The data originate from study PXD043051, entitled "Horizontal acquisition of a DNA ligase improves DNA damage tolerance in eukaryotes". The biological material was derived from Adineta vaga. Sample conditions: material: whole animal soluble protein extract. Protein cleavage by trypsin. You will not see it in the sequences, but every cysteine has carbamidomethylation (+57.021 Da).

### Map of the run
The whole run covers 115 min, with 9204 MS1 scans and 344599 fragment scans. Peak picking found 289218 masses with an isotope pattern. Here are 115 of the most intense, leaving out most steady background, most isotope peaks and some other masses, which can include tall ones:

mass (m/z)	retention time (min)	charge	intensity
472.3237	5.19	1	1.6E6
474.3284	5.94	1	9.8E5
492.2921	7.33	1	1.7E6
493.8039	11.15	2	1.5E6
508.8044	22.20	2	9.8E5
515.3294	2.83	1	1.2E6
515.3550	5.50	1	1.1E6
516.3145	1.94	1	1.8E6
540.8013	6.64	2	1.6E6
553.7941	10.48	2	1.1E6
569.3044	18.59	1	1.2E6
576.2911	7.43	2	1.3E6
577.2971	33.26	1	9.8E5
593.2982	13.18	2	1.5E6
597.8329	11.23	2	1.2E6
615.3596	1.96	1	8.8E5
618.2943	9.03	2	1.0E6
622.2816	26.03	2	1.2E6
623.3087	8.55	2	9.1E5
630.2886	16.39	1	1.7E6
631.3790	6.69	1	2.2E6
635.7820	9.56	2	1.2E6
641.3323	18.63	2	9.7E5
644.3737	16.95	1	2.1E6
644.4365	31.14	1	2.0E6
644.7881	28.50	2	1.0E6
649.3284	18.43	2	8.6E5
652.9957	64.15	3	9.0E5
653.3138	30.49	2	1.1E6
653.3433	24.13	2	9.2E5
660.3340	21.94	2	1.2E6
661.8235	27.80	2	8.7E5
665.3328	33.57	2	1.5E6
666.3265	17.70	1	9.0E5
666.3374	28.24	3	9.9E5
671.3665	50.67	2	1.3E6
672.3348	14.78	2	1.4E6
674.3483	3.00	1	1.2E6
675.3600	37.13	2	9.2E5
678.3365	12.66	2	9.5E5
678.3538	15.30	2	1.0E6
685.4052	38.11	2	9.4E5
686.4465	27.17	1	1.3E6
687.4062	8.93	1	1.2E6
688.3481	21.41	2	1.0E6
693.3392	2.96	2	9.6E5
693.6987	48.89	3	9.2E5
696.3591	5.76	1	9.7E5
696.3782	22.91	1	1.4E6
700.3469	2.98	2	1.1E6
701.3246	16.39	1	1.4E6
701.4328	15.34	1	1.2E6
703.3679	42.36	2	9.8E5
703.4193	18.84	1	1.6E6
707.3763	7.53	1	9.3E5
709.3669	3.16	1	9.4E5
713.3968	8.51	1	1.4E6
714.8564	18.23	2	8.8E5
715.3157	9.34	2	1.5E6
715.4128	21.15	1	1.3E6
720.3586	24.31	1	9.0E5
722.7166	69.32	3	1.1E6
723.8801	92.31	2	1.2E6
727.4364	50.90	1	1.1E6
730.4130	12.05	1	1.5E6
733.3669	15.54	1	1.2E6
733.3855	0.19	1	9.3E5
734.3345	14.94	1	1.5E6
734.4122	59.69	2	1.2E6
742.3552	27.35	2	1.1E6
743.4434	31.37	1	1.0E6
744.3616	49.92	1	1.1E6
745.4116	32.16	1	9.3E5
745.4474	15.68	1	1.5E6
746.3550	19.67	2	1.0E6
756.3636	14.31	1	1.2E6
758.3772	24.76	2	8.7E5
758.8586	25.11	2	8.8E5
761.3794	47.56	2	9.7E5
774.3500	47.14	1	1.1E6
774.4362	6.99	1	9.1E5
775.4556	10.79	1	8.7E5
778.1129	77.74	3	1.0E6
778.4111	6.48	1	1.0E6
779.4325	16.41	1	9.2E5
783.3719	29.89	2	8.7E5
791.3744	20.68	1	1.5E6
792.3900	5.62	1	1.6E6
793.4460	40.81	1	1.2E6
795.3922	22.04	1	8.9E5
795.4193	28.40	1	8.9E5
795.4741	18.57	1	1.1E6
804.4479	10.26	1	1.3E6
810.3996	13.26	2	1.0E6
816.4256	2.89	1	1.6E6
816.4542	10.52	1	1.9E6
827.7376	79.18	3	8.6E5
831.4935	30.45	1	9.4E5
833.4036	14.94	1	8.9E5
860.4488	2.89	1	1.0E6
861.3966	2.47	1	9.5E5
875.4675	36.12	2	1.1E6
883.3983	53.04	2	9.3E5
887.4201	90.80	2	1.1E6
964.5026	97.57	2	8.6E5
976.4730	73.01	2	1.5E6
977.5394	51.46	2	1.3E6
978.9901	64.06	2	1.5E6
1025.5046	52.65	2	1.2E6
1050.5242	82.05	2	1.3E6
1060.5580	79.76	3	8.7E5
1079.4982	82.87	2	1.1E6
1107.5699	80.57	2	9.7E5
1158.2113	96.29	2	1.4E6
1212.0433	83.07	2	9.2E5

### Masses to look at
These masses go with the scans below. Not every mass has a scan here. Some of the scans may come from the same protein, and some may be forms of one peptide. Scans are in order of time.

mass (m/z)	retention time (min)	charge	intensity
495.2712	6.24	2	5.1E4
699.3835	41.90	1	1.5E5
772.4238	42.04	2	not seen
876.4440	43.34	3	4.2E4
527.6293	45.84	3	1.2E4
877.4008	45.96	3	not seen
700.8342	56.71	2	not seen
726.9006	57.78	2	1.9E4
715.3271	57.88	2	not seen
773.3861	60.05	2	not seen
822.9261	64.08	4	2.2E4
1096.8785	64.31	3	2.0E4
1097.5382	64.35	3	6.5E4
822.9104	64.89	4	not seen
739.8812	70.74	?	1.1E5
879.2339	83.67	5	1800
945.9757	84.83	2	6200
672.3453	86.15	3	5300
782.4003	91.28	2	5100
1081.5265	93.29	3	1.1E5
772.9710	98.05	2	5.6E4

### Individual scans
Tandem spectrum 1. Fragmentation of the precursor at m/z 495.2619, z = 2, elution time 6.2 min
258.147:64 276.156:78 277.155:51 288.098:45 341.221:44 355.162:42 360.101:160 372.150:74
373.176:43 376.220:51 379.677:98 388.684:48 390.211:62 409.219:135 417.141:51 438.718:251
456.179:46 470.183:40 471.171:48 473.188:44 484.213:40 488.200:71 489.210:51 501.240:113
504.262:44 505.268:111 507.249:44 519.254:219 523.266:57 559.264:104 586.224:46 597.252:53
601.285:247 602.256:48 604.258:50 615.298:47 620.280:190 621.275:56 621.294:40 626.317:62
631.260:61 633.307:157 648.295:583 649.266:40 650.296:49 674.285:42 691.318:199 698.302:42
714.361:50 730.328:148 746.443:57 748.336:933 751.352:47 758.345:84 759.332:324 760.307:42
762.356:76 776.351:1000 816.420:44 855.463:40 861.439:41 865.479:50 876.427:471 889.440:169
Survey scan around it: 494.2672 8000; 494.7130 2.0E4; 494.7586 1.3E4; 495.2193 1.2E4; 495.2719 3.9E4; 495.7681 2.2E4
Peak annotations:
ion	m/z
y6	748.336
y7	876.427
y7^2	438.718
b5	601.285
internal DED	360.101
y5	633.307
y6-H2O	730.328
y2	276.156
internal KDED	488.200
y2-H2O	258.147
b6	714.361
y5-H2O	615.298
internal DEDI	473.188
y4	504.262
Potential peptides: {"IKDEDIEK": "95%"}
From: Peroxin-19 (EDS130_LOCUS7564, A0A813WCX6, Adineta ricciae)

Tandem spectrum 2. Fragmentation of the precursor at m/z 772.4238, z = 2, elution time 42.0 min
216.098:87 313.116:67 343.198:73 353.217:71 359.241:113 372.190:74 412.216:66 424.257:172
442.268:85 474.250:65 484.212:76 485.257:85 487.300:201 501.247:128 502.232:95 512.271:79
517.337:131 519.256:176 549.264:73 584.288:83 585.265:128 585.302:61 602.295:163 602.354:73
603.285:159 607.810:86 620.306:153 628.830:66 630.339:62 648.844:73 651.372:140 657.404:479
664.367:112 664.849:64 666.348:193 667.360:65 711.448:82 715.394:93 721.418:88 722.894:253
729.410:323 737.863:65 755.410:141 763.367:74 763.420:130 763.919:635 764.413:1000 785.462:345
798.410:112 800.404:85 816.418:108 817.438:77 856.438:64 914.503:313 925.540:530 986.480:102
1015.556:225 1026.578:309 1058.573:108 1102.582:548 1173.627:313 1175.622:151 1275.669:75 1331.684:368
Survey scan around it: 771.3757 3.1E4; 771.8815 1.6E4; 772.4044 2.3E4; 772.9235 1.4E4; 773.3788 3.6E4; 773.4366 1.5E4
Peak annotations:
ion	m/z
precursor-NH3^2	763.919
y10	1102.582
y6	657.404
y13	1331.684
y7	785.462
y8	914.503
y11	1173.627
y14^2	722.894
y9	1015.556
y4	487.300
y13^2	666.348
b5-H2O	424.257
precursor-H2O^2	763.420
y3	359.241
b5	442.268
a7	602.354
internal IGTA	343.198
b4-H2O	353.217
y12-H2O^2	628.830
b7	630.339
Potential peptides: {"VIGTASTEQGLQAIR": "99%"}
From: Alcohol dehydrogenase-like C-terminal domain-containing protein (VCS650_LOCUS39553, A0A815PQ90, Adineta steineri)

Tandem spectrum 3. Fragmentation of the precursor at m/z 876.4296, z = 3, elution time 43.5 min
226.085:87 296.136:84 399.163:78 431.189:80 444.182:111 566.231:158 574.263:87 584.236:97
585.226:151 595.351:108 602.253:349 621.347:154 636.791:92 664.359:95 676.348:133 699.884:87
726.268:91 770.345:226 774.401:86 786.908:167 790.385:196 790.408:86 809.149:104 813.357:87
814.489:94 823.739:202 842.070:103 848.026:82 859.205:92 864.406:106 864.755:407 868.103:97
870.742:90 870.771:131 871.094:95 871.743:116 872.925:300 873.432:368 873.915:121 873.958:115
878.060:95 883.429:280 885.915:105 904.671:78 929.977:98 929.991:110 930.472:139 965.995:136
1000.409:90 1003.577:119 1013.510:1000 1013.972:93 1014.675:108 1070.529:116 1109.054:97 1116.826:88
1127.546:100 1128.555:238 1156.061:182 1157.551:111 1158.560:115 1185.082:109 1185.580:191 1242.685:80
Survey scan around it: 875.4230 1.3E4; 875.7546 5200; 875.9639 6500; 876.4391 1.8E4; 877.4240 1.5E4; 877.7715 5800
Peak annotations:
ion	m/z
y18^2	1013.510
y15^2 13C	873.432
b8	602.253
y15^2	872.925
b11	883.429
b10	770.345
y24^3	823.739
y22^2	1156.061
y13^2	786.908
b8-NH3	585.226
y19^2	1070.529
y15-NH3^2	864.406
y21^2	1127.546
b8-H2O	584.236
y11^2	664.359
y6	814.489
precursor-NH3^3	870.742
b18^2	813.357
b6	431.189
Potential peptides: {"ASTGGGGNPAIGDNMSTHTSHYILIR": "90%"}
From: a variant or close relative of Uncharacterized protein (EDS130_LOCUS9903, A0A813R6I5, Adineta ricciae)

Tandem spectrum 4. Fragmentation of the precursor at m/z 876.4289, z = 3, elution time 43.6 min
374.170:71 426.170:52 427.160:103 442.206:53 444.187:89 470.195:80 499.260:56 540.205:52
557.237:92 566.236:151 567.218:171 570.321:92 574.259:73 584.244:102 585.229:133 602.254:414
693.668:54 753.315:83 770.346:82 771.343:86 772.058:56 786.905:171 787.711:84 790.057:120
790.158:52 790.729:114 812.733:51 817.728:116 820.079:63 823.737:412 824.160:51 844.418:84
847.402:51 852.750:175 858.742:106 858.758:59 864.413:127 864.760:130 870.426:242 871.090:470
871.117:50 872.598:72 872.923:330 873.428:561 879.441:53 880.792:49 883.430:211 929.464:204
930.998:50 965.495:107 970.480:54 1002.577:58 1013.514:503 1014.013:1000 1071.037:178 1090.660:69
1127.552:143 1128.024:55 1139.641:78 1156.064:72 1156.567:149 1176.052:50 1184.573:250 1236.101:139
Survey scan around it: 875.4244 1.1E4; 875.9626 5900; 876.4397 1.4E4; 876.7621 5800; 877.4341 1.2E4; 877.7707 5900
Same precursor as scan 3 and at about the same time. The peaks in common include that scan's b10, b11, y13^2, y15^2, y18^2, y21^2, y22^2 and y24^3.
Peak annotations:
ion	m/z
y18^2 13C	1014.013
y15^2 13C	873.428
y18^2	1013.514
b8	602.254
y24^3	823.737
y15^2	872.923
y23^2	1184.573
precursor-H2O^3	870.426
b11	883.430
y16^2	929.464
y25^3	852.750
y13^2	786.905
y22^2 13C	1156.567
y21^2	1127.552
b8-NH3	585.229
y15-NH3^2	864.413
y23^3	790.057
b8-H2O	584.244
y9^2	570.321
y14^2	844.418
b10-NH3	753.315
b10	770.346
b7-H2O	470.195
y9	1139.641
a8	574.259
y22^2	1156.064
b5	374.170
y8	1002.577
y23-NH3^2	1176.052
Potential peptides: {"ASTGGGGNPAIGDNMSTHTSHYILIR": "90%"}
From: a variant or close relative of Uncharacterized protein (EDS130_LOCUS9903, A0A813R6I5, Adineta ricciae)

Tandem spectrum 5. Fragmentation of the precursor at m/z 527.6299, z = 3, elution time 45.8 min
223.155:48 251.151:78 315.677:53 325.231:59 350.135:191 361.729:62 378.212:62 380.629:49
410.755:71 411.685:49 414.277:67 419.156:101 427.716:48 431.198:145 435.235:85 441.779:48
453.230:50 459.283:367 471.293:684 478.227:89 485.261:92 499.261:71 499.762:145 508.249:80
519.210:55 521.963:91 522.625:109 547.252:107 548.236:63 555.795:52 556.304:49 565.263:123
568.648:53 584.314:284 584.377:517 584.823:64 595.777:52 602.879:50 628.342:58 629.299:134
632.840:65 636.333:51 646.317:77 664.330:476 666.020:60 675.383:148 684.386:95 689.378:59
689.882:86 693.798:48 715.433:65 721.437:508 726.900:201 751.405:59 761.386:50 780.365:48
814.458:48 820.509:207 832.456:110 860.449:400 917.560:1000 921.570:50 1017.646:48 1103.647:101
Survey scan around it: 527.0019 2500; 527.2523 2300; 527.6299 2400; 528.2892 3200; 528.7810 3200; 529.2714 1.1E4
Peak annotations:
ion	m/z
y9	917.560
y5	471.293
y6	584.377
y7	721.437
b6	664.330
b8	860.449
y9^2	459.283
b11^2	584.314
y8	820.509
y14^2	726.900
internal SFD	350.135
b5	565.263
a8	832.456
b5-H2O	547.252
y11	1103.647
precursor-NH3^3	521.963
b4	478.227
b13^2 13C	689.882
internal HL	251.151
b6-H2O	646.317
y8^2	410.755
b9^2	499.261
y4	414.277
b12^2	632.840
b5-NH3	548.236
b13^2	689.378
b10^2	555.795
a6	636.333
b7	761.386
internal HL-CO	223.155
Potential peptides: {"KSFDSVPVHLGPLGK": "99%"}
From: Uncharacterized protein (XAT740_LOCUS17425, A0A814MU63, Adineta ricciae)

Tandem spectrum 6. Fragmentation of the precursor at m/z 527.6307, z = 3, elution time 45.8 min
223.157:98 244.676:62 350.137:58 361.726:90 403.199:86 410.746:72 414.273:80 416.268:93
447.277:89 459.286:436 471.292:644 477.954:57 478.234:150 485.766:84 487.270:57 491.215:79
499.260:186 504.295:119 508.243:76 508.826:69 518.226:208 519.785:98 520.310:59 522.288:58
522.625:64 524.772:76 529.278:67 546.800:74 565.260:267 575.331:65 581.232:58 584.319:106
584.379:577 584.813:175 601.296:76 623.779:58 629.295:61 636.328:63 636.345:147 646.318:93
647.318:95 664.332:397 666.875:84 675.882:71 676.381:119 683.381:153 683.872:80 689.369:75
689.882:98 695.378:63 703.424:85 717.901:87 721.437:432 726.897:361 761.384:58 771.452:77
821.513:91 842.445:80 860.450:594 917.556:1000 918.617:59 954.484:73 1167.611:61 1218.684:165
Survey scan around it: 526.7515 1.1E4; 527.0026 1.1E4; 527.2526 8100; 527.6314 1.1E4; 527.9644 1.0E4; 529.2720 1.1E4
The same precursor as scan 5 and at about the same time. Shared peaks include that scan's b13^2, y4, y5, y6, y7, y9, y9^2 and y14^2.
Peak annotations:
ion	m/z
y9	917.556
y5	471.292
b8	860.450
y6	584.379
y9^2	459.286
y7	721.437
b6	664.332
y14^2	726.897
b5	565.260
b9^2	499.260
y12	1218.684
y13^2	683.381
b4	478.234
internal PVHLG	504.295
b11^2	584.319
b6-H2O	646.318
b14^2	717.901
y4	414.273
b8-H2O	842.445
b13^2	689.369
b10-H2O^2	546.800
y10^2	508.826
b11	1167.611
internal SFD	350.137
b7	761.384
Potential peptides: {"KSFDSVPVHLGPLGK": "99%"}
From: Uncharacterized protein (XAT740_LOCUS17425, A0A814MU63, Adineta ricciae)

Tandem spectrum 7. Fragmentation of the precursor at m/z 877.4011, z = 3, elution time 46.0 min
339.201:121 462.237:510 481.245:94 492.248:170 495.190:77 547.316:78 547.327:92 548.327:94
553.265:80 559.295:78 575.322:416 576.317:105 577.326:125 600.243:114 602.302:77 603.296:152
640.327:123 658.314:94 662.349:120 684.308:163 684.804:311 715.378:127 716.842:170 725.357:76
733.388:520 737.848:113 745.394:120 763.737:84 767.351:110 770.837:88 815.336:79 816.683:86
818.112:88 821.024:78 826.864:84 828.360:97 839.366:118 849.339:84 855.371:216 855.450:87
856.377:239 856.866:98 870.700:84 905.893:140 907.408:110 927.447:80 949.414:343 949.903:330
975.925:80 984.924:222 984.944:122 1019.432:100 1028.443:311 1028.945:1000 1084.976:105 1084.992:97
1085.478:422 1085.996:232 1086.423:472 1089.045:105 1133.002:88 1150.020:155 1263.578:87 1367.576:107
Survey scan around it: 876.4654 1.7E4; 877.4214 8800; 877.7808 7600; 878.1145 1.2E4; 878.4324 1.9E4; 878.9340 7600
Peak annotations:
ion	m/z
b7	733.388
b4	462.237
y10	1086.423
b5	575.322
y20^2	949.414
y22^2	1028.443
y21^2	984.924
y18^2	855.371
internal YQIS	492.248
y13^2	684.308
y19^2	905.893
b7-H2O	715.378
internal PAIG	339.201
b6	662.349
y13	1367.576
y22-H2O^2	1019.432
y23^2	1084.992
a5	547.327
b14	1263.578
y17^2	826.864
y21-H2O^2	975.925
Potential peptides: {"LGYQISASTGGGGNPAIGDNMSTHTSH": "90%"}
From: Uncharacterized protein (EDS130_LOCUS9903, A0A813R6I5, Adineta ricciae)

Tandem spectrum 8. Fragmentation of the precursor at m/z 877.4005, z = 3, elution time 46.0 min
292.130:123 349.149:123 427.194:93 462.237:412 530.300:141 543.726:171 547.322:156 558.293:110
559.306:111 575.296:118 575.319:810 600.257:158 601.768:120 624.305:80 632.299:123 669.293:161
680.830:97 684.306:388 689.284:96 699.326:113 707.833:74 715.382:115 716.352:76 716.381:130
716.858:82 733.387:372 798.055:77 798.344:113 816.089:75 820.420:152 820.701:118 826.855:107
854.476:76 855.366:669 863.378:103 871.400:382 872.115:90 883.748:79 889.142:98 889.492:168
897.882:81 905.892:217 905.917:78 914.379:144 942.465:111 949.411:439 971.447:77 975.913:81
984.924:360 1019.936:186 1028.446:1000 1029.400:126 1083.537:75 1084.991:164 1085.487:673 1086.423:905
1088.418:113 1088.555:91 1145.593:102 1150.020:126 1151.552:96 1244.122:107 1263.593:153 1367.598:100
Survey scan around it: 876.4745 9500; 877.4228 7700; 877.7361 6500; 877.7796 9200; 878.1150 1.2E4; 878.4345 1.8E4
Same precursor as scan 7 and at about the same time. The peaks in common include that scan's y13^2, y17^2, y18^2, y19^2, y20^2, y21^2, y22^2 and y23^2.
Peak annotations:
ion	m/z
y22^2	1028.446
y10	1086.423
b5	575.319
y18^2	855.366
y20^2	949.411
b4	462.237
y13^2	684.306
precursor-H2O^3	871.400
b7	733.387
y21^2	984.924
y19^2	905.892
y22-NH3^2	1019.936
y23^2	1084.991
y6	669.293
y11^2	600.257
a5	547.322
b14	1263.593
b8	820.420
y8	914.379
y9	1029.400
internal YQ	292.130
internal GYQ	349.149
y25^3	820.701
b7-H2O	715.382
y16^2	798.344
b5-NH3	558.293
y17^2	826.855
y13	1367.598
internal STHT	427.194
y21-H2O^2	975.913
b7-NH3	716.352
Potential peptides: {"LGYQISASTGGGGNPAIGDNMSTHTSH": "99%"}
From: Uncharacterized protein (EDS130_LOCUS9903, A0A813R6I5, Adineta ricciae)

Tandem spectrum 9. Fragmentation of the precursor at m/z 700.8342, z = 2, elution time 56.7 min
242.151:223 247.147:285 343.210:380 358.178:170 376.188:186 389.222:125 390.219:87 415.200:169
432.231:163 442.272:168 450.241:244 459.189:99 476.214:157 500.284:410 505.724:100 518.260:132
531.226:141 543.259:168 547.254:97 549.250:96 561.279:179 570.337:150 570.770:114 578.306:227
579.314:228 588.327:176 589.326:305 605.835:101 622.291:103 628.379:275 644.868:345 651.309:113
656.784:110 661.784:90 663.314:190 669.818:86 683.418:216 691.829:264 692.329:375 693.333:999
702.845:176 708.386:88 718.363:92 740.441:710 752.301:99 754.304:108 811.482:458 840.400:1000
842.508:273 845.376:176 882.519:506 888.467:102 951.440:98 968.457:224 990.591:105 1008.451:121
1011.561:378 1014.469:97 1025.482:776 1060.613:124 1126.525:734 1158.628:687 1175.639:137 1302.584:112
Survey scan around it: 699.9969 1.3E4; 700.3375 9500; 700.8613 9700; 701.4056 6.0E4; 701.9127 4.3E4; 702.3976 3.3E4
Peak annotations:
ion	m/z
y6	840.400
y5	693.333
precursor-NH3^2	692.329
precursor-H2O^2	691.829
y4	578.306
y8	968.457
b5	561.279
y8-NH3^2	476.214
y8-NH3	951.440
y9^2	549.250
Potential peptides: {"RFEGAFDFQQR": "30%", "another sequence or form": "70%"}
From: Tetratricopeptide repeat protein (EDS130_LOCUS30617, A0A815E2J3, Adineta ricciae), if the peptide is right
Likely also present: IQFEAAGIQVPAR [z=2] - b2 242.151, y3 343.210, b4 518.260, y5 570.337, y6 683.418, y7 740.441, y8 811.482, y9 882.519, y10 1011.561, y11 1158.628

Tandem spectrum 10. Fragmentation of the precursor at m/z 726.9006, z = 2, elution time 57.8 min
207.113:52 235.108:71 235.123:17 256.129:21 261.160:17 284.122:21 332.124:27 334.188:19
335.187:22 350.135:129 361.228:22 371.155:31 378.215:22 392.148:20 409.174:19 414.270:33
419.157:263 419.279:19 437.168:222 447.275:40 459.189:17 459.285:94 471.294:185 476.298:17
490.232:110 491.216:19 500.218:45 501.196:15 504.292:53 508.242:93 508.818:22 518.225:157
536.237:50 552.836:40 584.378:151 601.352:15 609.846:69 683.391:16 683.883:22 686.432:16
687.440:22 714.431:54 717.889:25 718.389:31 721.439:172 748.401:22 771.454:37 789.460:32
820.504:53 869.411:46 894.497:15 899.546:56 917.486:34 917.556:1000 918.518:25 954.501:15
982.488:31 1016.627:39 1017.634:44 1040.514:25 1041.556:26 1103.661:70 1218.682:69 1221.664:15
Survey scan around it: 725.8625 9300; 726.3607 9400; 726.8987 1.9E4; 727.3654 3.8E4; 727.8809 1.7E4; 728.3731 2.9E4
Compared with scan 5, this peptide measures about 128.08 Da lighter. Shared peaks include scan 5's y4, y5, y6, y7, y8, y9, y9^2 and y11. Shifted by that mass: scan 5's b6 to 536.237 (b5 here).
Peak annotations:
ion	m/z
y9	917.556
b4-H2O	419.157
b4	437.168
y5	471.294
y7	721.439
b5-H2O	518.225
y6	584.378
b3	350.135
y9^2	459.285
a5	508.242
b2	235.108
y11	1103.661
y12^2	609.846
y12	1218.682
y8	820.504
internal PVHLG	504.292
a2	207.113
b5	536.237
b8	869.411
y10 13C	1017.634
internal PVHL	447.275
y10	1016.627
y4	414.270
b9	982.488
precursor-NH3^2	718.389
b3-H2O	332.124
precursor-H2O^2	717.889
y10^2	508.818
y7^2	361.228
a4	409.174
internal PVH	334.188
y13^2	683.391
a9	954.501
Potential peptides: {"SFDSVPVHLGPLGK": "99%"}
From: Uncharacterized protein (XAT740_LOCUS17425, A0A814MU63, Adineta ricciae)

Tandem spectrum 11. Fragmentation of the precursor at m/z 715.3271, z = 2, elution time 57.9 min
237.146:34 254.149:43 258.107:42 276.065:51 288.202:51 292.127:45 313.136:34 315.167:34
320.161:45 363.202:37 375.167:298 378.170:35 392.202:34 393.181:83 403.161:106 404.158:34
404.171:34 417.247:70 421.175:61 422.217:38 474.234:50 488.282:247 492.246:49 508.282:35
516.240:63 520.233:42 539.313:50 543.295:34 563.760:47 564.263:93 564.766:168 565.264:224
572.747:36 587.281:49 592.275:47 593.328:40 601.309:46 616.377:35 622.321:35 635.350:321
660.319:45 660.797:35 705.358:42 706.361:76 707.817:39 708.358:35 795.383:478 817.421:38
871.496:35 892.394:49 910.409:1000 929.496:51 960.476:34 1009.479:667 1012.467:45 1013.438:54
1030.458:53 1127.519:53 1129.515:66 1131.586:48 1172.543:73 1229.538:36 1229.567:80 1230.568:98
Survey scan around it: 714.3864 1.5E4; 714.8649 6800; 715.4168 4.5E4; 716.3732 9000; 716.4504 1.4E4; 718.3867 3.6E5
Peak annotations:
ion	m/z
y7	910.409
y8	1009.479
y6	795.383
y5	635.350
y4	488.282
b4-H2O	403.161
y10 13C	1230.568
y10	1229.567
y9	1172.543
y3	417.247
b4	421.175
y2	288.202
internal DC	276.065
y7-H2O	892.394
a5	492.246
internal AGY	292.127
internal GYV	320.161
b5	520.233
b3	258.107
Potential peptides: {"EAGYVDCFAELR": "99%"}
From: Endonuclease/exonuclease/phosphatase domain-containing protein (EDS130_LOCUS18978, A0A814MU84, Adineta ricciae)

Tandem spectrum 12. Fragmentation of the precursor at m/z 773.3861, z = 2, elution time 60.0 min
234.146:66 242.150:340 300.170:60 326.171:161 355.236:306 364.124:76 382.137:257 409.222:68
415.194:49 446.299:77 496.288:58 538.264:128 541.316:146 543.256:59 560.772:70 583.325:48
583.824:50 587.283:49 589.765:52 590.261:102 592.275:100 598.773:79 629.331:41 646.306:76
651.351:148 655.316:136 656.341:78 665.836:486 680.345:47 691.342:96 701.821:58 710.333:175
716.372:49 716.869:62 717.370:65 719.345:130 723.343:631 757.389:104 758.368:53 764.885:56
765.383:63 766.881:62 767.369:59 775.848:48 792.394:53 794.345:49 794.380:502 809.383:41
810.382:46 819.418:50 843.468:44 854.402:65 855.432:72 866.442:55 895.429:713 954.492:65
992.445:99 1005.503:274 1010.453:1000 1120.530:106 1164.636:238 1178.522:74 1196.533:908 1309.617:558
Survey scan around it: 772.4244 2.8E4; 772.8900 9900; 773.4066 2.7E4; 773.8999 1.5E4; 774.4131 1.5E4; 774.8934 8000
Peak annotations:
ion	m/z
b3	382.137
y10	1164.636
y11^2	651.351
b5	592.275
b6	691.342
y4	446.299
b3-H2O	364.124
y7	855.432
y2	234.146
b7	854.402
y8	954.492
Potential peptides: {"DEHPLVYMDVLSK": "90%"}
From: Uncharacterized protein (EDS130_LOCUS9903, A0A813R6I5, Adineta ricciae)

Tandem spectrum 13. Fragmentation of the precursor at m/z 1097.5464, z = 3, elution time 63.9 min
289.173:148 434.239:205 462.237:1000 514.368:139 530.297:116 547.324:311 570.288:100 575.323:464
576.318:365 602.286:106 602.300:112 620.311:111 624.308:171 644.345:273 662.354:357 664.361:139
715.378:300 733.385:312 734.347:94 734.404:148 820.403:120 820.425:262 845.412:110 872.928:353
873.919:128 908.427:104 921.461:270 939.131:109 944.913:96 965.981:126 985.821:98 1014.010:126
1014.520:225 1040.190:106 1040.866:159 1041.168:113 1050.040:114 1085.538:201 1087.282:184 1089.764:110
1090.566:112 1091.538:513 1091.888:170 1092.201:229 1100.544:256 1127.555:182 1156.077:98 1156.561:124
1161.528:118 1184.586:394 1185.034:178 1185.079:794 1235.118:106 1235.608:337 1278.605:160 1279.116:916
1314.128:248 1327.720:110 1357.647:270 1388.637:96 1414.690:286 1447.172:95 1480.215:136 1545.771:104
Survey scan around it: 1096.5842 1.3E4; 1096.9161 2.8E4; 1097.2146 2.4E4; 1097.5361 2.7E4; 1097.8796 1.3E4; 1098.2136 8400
Relative to scan 7, the neutral mass is about 660.44 Da heavier. Shared peaks include scan 7's b4, b5, b6 and b7.
Peak annotations:
ion	m/z
b4	462.237
precursor-H2O^3	1091.538
b5	575.323
b6	662.354
b7	733.385
a5	547.324
b7-H2O	715.378
b6-H2O	644.345
b8	820.425
a4	434.239
y15^2	873.919
y17^2	965.981
y14^2	845.412
Potential peptides: {"LGYQISASTGGGGNPAIGDNM[Oxidation]STHTSHYILVR": "90%"}
From: Uncharacterized protein (EDS130_LOCUS9903, A0A813R6I5, Adineta ricciae)

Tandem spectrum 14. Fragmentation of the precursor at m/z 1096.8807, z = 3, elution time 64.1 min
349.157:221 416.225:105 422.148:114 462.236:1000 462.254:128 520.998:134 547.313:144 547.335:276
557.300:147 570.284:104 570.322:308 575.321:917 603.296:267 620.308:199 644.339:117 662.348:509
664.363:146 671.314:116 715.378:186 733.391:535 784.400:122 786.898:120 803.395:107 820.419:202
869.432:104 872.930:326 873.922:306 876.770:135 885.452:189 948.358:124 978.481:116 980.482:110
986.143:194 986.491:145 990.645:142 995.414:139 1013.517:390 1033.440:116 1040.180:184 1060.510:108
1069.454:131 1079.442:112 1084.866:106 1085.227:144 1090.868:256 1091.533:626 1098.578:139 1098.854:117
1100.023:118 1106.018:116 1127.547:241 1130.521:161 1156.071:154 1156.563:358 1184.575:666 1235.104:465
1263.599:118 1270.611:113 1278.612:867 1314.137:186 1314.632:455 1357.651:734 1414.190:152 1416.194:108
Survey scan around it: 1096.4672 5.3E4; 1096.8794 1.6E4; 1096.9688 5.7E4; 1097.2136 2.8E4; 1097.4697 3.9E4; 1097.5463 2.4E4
Relative to scan 7, this peptide measures about 658.44 Da heavier. The peaks in common include that scan's b4, b5, b6, b7 and b14. Moved by the same mass, divided by the ion's charge: that scan's y13^2 to 1013.517 (y18^2 here), y17^2 to 1156.071 (y22^2 here), y18^2 to 1184.575 (y23^2 here), y19^2 to 1235.104 (y24^2 here), y20^2 to 1278.612 (y25^2 here).
Peak annotations:
ion	m/z
b4	462.236
b5	575.321
y25^2	1278.612
y27^2	1357.651
y23^2	1184.575
b7	733.391
b6	662.348
y24^2	1235.104
y26^2 13C	1314.632
y18^2	1013.517
y22^2 13C	1156.563
y15^2	872.930
y9^2	570.322
precursor-H2O^3	1090.868
y21^2	1127.547
b8	820.419
b7-H2O	715.378
y26^2	1314.137
y30^3	1040.180
y22^2	1156.071
y28^2	1414.190
b5-H2O	557.300
y11^2	664.363
y13^2	786.898
b14	1263.599
b6-H2O	644.339
b10	978.481
b8-NH3	803.395
Potential peptides: {"LGYQISASTGGGGNPAIGDNMSTHTSHYILIR": "90%"}
From: a variant or close relative of Uncharacterized protein (EDS130_LOCUS9903, A0A813R6I5, Adineta ricciae)

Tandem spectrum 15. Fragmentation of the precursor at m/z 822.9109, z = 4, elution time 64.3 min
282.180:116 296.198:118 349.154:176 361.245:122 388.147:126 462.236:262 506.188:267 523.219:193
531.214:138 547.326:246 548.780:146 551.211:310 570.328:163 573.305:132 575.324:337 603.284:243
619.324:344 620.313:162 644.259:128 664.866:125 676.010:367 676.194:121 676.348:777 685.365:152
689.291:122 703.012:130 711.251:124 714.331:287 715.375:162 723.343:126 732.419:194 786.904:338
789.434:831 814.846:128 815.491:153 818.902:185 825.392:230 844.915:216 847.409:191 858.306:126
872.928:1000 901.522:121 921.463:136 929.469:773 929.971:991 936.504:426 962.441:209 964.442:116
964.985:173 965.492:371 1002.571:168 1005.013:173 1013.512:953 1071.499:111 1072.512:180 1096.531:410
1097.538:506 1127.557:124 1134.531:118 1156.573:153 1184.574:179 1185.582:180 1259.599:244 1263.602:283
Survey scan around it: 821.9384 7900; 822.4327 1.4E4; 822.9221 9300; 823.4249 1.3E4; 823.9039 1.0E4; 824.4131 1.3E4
The same neutral mass as scan 14, at another charge and at about the same time. Recurring here: that scan's b5, b14, y9^2, y13^2, y15^2, y18^2, y21^2 and y23^2.
Peak annotations:
ion	m/z
y15^2	872.928
y16^2 13C	929.971
y18^2	1013.512
y18^3 13C	676.348
y16^2	929.469
y17^2 13C	965.492
y18^3	676.010
y13^2	786.904
b5	575.324
b14	1263.602
b4	462.236
a5	547.326
y23^2	1184.574
internal GYQ	349.154
y17^2	964.985
y18-NH3^2	1005.013
y8	1002.571
y9^2	570.328
b7-H2O	715.375
b9	921.463
y21^2	1127.557
y7	901.522
internal PAI	282.180
Potential peptides: {"LGYQISASTGGGGNPAIGDNMSTHTSHYILIR": "90%"}
From: a variant or close relative of Uncharacterized protein (EDS130_LOCUS9903, A0A813R6I5, Adineta ricciae)

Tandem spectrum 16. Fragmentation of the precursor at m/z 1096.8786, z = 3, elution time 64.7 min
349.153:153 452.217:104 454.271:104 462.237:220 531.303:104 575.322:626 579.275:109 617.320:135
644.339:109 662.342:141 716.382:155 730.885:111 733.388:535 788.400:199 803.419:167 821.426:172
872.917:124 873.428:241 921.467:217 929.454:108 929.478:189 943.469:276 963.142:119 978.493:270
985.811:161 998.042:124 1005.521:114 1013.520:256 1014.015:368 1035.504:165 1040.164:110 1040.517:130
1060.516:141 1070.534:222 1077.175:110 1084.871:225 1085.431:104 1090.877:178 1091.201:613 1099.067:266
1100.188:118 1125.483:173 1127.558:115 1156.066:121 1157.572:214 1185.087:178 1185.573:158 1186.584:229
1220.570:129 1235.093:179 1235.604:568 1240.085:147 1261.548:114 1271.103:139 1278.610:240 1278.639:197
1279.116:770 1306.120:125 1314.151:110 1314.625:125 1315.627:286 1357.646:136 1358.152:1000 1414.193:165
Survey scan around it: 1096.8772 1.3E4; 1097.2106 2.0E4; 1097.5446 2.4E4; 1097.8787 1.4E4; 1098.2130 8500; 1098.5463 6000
The same neutral mass as scan 15, at another charge and at about the same time. Shared peaks include scan 15's b4, b5, b9, y15^2, y16^2, y18^2 and y21^2.
Peak annotations:
ion	m/z
b5	575.322
precursor-NH3^3	1091.201
b7	733.388
y18^2 13C	1014.015
b10	978.493
y18^2	1013.520
y25^2	1278.610
y19^2	1070.534
b4	462.237
b9	921.467
y16^2	929.478
y24^2	1235.093
precursor-H2O^3	1090.877
b11	1035.504
y28^2	1414.193
y29^3	985.811
internal GYQ	349.153
b6	662.342
y27^2	1357.646
y15^2	872.917
y22^2	1156.066
y21^2	1127.558
y26^2	1314.151
b6-H2O	644.339
Potential peptides: {"LGYQISASTGGGGNPAIGDNMSTHTSHYILIR": "90%"}
From: a variant or close relative of Uncharacterized protein (EDS130_LOCUS9903, A0A813R6I5, Adineta ricciae)

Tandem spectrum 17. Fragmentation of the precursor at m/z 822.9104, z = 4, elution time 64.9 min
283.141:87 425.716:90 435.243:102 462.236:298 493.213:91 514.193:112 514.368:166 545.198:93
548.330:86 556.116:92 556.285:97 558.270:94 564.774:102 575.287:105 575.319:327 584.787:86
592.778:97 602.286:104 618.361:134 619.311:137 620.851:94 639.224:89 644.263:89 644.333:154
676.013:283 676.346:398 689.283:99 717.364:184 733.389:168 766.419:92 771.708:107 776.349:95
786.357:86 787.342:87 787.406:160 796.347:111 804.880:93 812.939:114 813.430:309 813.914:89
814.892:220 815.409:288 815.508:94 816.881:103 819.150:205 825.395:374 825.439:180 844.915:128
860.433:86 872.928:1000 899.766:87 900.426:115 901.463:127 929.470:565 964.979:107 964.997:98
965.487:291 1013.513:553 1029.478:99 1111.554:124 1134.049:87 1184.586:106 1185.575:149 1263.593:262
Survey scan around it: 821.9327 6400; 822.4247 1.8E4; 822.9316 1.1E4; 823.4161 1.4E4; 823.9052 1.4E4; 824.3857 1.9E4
The same neutral mass as scan 16, in a different charge state and at about the same time. Shared peaks include scan 16's b4, b5, b7, y15^2, y16^2 and y18^2.
Peak annotations:
ion	m/z
y15^2	872.928
y16^2	929.470
y18^2	1013.513
y18^3 13C	676.346
b5	575.319
b4	462.236
y18^3	676.013
b14	1263.593
b7	733.389
y4	514.368
y17^2	964.979
y23^2	1184.586
y10^2	620.851
internal NPA	283.141
Potential peptides: {"LGYQISASTGGGGNPAIGDNMSTHTSHYILIR": "90%"}
From: a variant or close relative of Uncharacterized protein (EDS130_LOCUS9903, A0A813R6I5, Adineta ricciae)

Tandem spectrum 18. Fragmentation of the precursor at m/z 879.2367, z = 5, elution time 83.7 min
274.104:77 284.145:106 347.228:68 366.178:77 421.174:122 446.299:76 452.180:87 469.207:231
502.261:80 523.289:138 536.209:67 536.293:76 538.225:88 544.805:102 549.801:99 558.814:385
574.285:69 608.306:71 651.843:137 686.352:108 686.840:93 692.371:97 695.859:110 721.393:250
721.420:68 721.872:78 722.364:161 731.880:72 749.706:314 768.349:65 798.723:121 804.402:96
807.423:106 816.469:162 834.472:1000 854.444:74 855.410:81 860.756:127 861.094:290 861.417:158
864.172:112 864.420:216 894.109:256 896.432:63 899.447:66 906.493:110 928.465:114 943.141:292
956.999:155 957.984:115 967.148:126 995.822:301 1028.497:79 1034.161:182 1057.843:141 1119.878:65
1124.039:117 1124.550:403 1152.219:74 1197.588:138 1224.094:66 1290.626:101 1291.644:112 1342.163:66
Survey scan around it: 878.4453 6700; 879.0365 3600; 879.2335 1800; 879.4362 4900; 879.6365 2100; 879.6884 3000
Peak annotations: none
Potential peptides: no peptide assigned

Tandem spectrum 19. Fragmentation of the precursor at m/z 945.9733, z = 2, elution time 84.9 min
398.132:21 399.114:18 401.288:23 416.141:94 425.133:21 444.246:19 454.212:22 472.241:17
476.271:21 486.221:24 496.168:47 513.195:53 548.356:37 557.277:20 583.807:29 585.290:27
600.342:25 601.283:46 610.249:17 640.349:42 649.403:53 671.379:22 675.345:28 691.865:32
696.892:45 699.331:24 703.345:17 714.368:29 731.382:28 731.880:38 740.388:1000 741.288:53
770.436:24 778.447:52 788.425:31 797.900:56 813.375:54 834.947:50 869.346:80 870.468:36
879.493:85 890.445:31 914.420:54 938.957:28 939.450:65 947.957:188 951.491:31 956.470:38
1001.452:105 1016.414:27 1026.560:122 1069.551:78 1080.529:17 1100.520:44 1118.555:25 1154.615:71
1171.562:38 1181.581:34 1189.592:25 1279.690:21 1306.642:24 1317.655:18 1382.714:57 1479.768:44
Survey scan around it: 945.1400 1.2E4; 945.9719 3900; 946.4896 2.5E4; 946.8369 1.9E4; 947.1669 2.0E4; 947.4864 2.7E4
Peak annotations:
ion	m/z
b5	585.290
y11	1306.642
b4	486.221
Potential peptides: {"EDIQVGTTLDWIMQNK": "30%", "M[Oxidation]SMRQKSQQTPHFIR": "15%", "another sequence or form": "55%"}
From: Endonuclease/exonuclease/phosphatase domain-containing protein (EDS130_LOCUS18978, A0A814MU84, Adineta ricciae), if the peptide is right

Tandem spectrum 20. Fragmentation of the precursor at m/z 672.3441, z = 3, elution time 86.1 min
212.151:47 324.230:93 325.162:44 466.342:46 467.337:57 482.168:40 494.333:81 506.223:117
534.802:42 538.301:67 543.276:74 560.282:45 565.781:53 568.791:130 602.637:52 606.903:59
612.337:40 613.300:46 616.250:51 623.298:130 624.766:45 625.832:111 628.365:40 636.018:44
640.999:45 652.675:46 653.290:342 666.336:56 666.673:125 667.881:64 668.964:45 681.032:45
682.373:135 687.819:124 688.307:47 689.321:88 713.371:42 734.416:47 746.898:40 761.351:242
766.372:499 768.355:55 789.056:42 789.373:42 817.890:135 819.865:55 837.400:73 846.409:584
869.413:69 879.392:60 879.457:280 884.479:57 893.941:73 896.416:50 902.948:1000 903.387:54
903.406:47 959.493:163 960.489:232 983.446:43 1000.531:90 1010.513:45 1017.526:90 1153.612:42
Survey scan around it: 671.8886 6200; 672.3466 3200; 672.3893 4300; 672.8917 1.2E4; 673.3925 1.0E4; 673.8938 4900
Peak annotations: none
Potential peptides: not identified

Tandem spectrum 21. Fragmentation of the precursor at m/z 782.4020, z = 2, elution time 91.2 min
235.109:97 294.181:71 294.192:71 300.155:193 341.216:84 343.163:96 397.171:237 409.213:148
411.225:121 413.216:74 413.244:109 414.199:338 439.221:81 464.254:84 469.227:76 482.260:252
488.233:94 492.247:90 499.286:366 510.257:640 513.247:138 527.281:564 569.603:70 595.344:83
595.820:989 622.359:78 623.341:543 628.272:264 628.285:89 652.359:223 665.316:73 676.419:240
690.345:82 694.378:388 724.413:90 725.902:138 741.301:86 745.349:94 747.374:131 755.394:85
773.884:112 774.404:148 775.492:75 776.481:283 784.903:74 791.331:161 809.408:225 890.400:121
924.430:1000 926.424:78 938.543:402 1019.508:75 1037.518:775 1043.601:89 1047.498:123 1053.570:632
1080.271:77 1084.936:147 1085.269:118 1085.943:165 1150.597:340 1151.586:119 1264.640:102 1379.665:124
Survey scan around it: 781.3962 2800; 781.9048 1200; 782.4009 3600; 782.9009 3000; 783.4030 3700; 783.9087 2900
Peak annotations:
ion	m/z
y8	924.430
y9	1037.518
y4	510.257
b5	527.281
y5	623.341
y6	694.378
a5	499.286
y10	1150.597
b4	414.199
b4-NH3	397.171
y7	809.408
b3	300.155
y3	409.213
y12	1379.665
precursor-NH3^2	773.884
y11	1264.640
internal LDN	343.163
y4-H2O	492.247
b7	755.394
internal NLL	341.216
y12^2	690.345
b6-H2O	622.359
y9-H2O	1019.508
y2	294.181
Potential peptides: {"ALDNLLDDALTDFK": "99%"}
From: Peroxin-19 (EDS130_LOCUS7564, A0A813WCX6, Adineta ricciae)

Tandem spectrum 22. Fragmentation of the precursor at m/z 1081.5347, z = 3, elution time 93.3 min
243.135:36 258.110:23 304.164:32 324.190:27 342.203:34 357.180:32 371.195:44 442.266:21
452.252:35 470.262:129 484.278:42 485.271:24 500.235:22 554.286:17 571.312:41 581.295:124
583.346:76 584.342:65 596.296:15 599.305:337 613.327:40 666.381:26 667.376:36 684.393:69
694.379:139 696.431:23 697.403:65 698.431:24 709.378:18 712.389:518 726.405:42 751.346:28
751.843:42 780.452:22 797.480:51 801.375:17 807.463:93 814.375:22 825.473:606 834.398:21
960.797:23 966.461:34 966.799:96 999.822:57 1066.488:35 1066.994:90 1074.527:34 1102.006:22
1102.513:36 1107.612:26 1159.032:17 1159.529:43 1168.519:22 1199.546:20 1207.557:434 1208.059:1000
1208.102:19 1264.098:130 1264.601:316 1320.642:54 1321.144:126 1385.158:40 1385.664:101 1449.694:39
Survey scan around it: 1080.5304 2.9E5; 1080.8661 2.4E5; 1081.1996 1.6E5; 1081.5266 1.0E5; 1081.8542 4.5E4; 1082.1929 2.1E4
Peak annotations:
ion	m/z
b6	726.405
y12^2 13C	751.843
b2	243.135
b3	342.203
y2	304.164
y12^2	751.346
b3-H2O	324.190
y10	1168.519
y7	834.398
b6-NH3	709.378
Potential peptides: {"ELVREVLPNASESAFVWFGNYSAEKDER": "90%"}
From: a variant or close relative of Uncharacterized protein (EDS130_LOCUS9903, A0A813R6I5, Adineta ricciae)

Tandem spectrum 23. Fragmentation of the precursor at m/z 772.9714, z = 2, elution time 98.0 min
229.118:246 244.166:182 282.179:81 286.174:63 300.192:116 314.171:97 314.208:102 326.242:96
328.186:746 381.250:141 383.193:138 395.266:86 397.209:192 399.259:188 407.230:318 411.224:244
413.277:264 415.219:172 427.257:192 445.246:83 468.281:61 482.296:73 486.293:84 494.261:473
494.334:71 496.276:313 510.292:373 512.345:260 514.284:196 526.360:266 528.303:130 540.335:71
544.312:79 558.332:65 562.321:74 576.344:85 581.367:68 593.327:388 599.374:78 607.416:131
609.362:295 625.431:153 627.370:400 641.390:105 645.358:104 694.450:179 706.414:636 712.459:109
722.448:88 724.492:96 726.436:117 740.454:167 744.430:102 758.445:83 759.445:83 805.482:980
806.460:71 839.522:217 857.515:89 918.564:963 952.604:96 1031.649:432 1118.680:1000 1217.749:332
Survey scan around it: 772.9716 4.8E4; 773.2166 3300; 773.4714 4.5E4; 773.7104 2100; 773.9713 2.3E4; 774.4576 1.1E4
Peak annotations:
ion	m/z
y10	1118.680
y7	805.482
y8	918.564
b3	328.186
y6	706.414
y4	494.261
y9	1031.649
b6	627.370
y5	593.327
y11	1217.749
y3	407.230
b5-H2O	496.276
b6-H2O	609.362
internal VSLI	413.277
b2	229.118
b8	839.522
b5	514.284
b4	427.257
a4	399.259
y2	244.166
b7	740.454
a3	300.192
a7	712.459
internal SLI	314.208
internal DVV	314.171
internal LIV	326.242
b9	952.604
b7-H2O	722.448
a5	486.293
a6	599.374
internal VVS	286.174
Potential peptides: {"IDVVSLIVLVSYPK": "99%"}
From: Uncharacterized protein (EDS130_LOCUS9903, A0A813R6I5, Adineta ricciae)

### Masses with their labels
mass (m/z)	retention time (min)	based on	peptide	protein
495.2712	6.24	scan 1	IKDEDIEK	Peroxin-19 (A0A813WCX6)
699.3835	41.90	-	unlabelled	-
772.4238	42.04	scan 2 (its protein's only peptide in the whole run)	VIGTASTEQGLQAIR	Alcohol dehydrogenase-like C-terminal domain-containing protein (A0A815PQ90) (rests on one peptide)
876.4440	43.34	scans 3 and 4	ASTGGGGNPAIGDNMSTHTSHYILIR	a variant or close relative of Uncharacterized protein (A0A813R6I5)
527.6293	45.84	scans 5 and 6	KSFDSVPVHLGPLGK	Uncharacterized protein (A0A814MU63)
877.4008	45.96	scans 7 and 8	LGYQISASTGGGGNPAIGDNMSTHTSH	Uncharacterized protein (A0A813R6I5)
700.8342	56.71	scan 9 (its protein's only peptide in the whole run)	RFEGAFDFQQR (only a guess)	Tetratricopeptide repeat protein (A0A815E2J3), if the peptide is right (rests on one peptide)
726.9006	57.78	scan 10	SFDSVPVHLGPLGK	Uncharacterized protein (A0A814MU63)
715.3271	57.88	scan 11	EAGYVDCFAELR	Endonuclease/exonuclease/phosphatase domain-containing protein (A0A814MU84)
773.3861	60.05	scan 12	DEHPLVYMDVLSK	Uncharacterized protein (A0A813R6I5)
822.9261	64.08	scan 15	LGYQISASTGGGGNPAIGDNMSTHTSHYILIR	a variant or close relative of Uncharacterized protein (A0A813R6I5)
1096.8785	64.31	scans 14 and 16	LGYQISASTGGGGNPAIGDNMSTHTSHYILIR	a variant or close relative of Uncharacterized protein (A0A813R6I5)
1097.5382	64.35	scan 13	LGYQISASTGGGGNPAIGDNM[Oxidation]STHTSHYILVR	Uncharacterized protein (A0A813R6I5)
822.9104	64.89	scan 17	LGYQISASTGGGGNPAIGDNMSTHTSHYILIR	a variant or close relative of Uncharacterized protein (A0A813R6I5)
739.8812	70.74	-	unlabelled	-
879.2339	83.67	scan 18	unlabelled	-
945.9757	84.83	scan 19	EDIQVGTTLDWIMQNK (only a guess)	Endonuclease/exonuclease/phosphatase domain-containing protein (A0A814MU84), if the peptide is right
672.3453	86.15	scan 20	unlabelled	-
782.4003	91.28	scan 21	ALDNLLDDALTDFK	Peroxin-19 (A0A813WCX6)
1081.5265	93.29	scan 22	ELVREVLPNASESAFVWFGNYSAEKDER	a variant or close relative of Uncharacterized protein (A0A813R6I5)
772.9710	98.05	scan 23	IDVVSLIVLVSYPK	Uncharacterized protein (A0A813R6I5)

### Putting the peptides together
- Scans 1 and 21: 2 peptides of Peroxin-19 (EDS130_LOCUS7564, A0A813WCX6, Adineta ricciae). These scans cover residues 18-31 and 125-132 of its 1081 residues.
- Scans 3, 4, 7, 8, 12, 13, 14, 15, 16, 17, 22 and 23: 7 peptides of Uncharacterized protein (EDS130_LOCUS9903, A0A813R6I5, Adineta ricciae) or of its close relatives.
- Scans 5, 6 and 10: 2 peptides of Uncharacterized protein (XAT740_LOCUS17425, A0A814MU63, Adineta ricciae). These scans cover residues 51-65 of its 169 residues.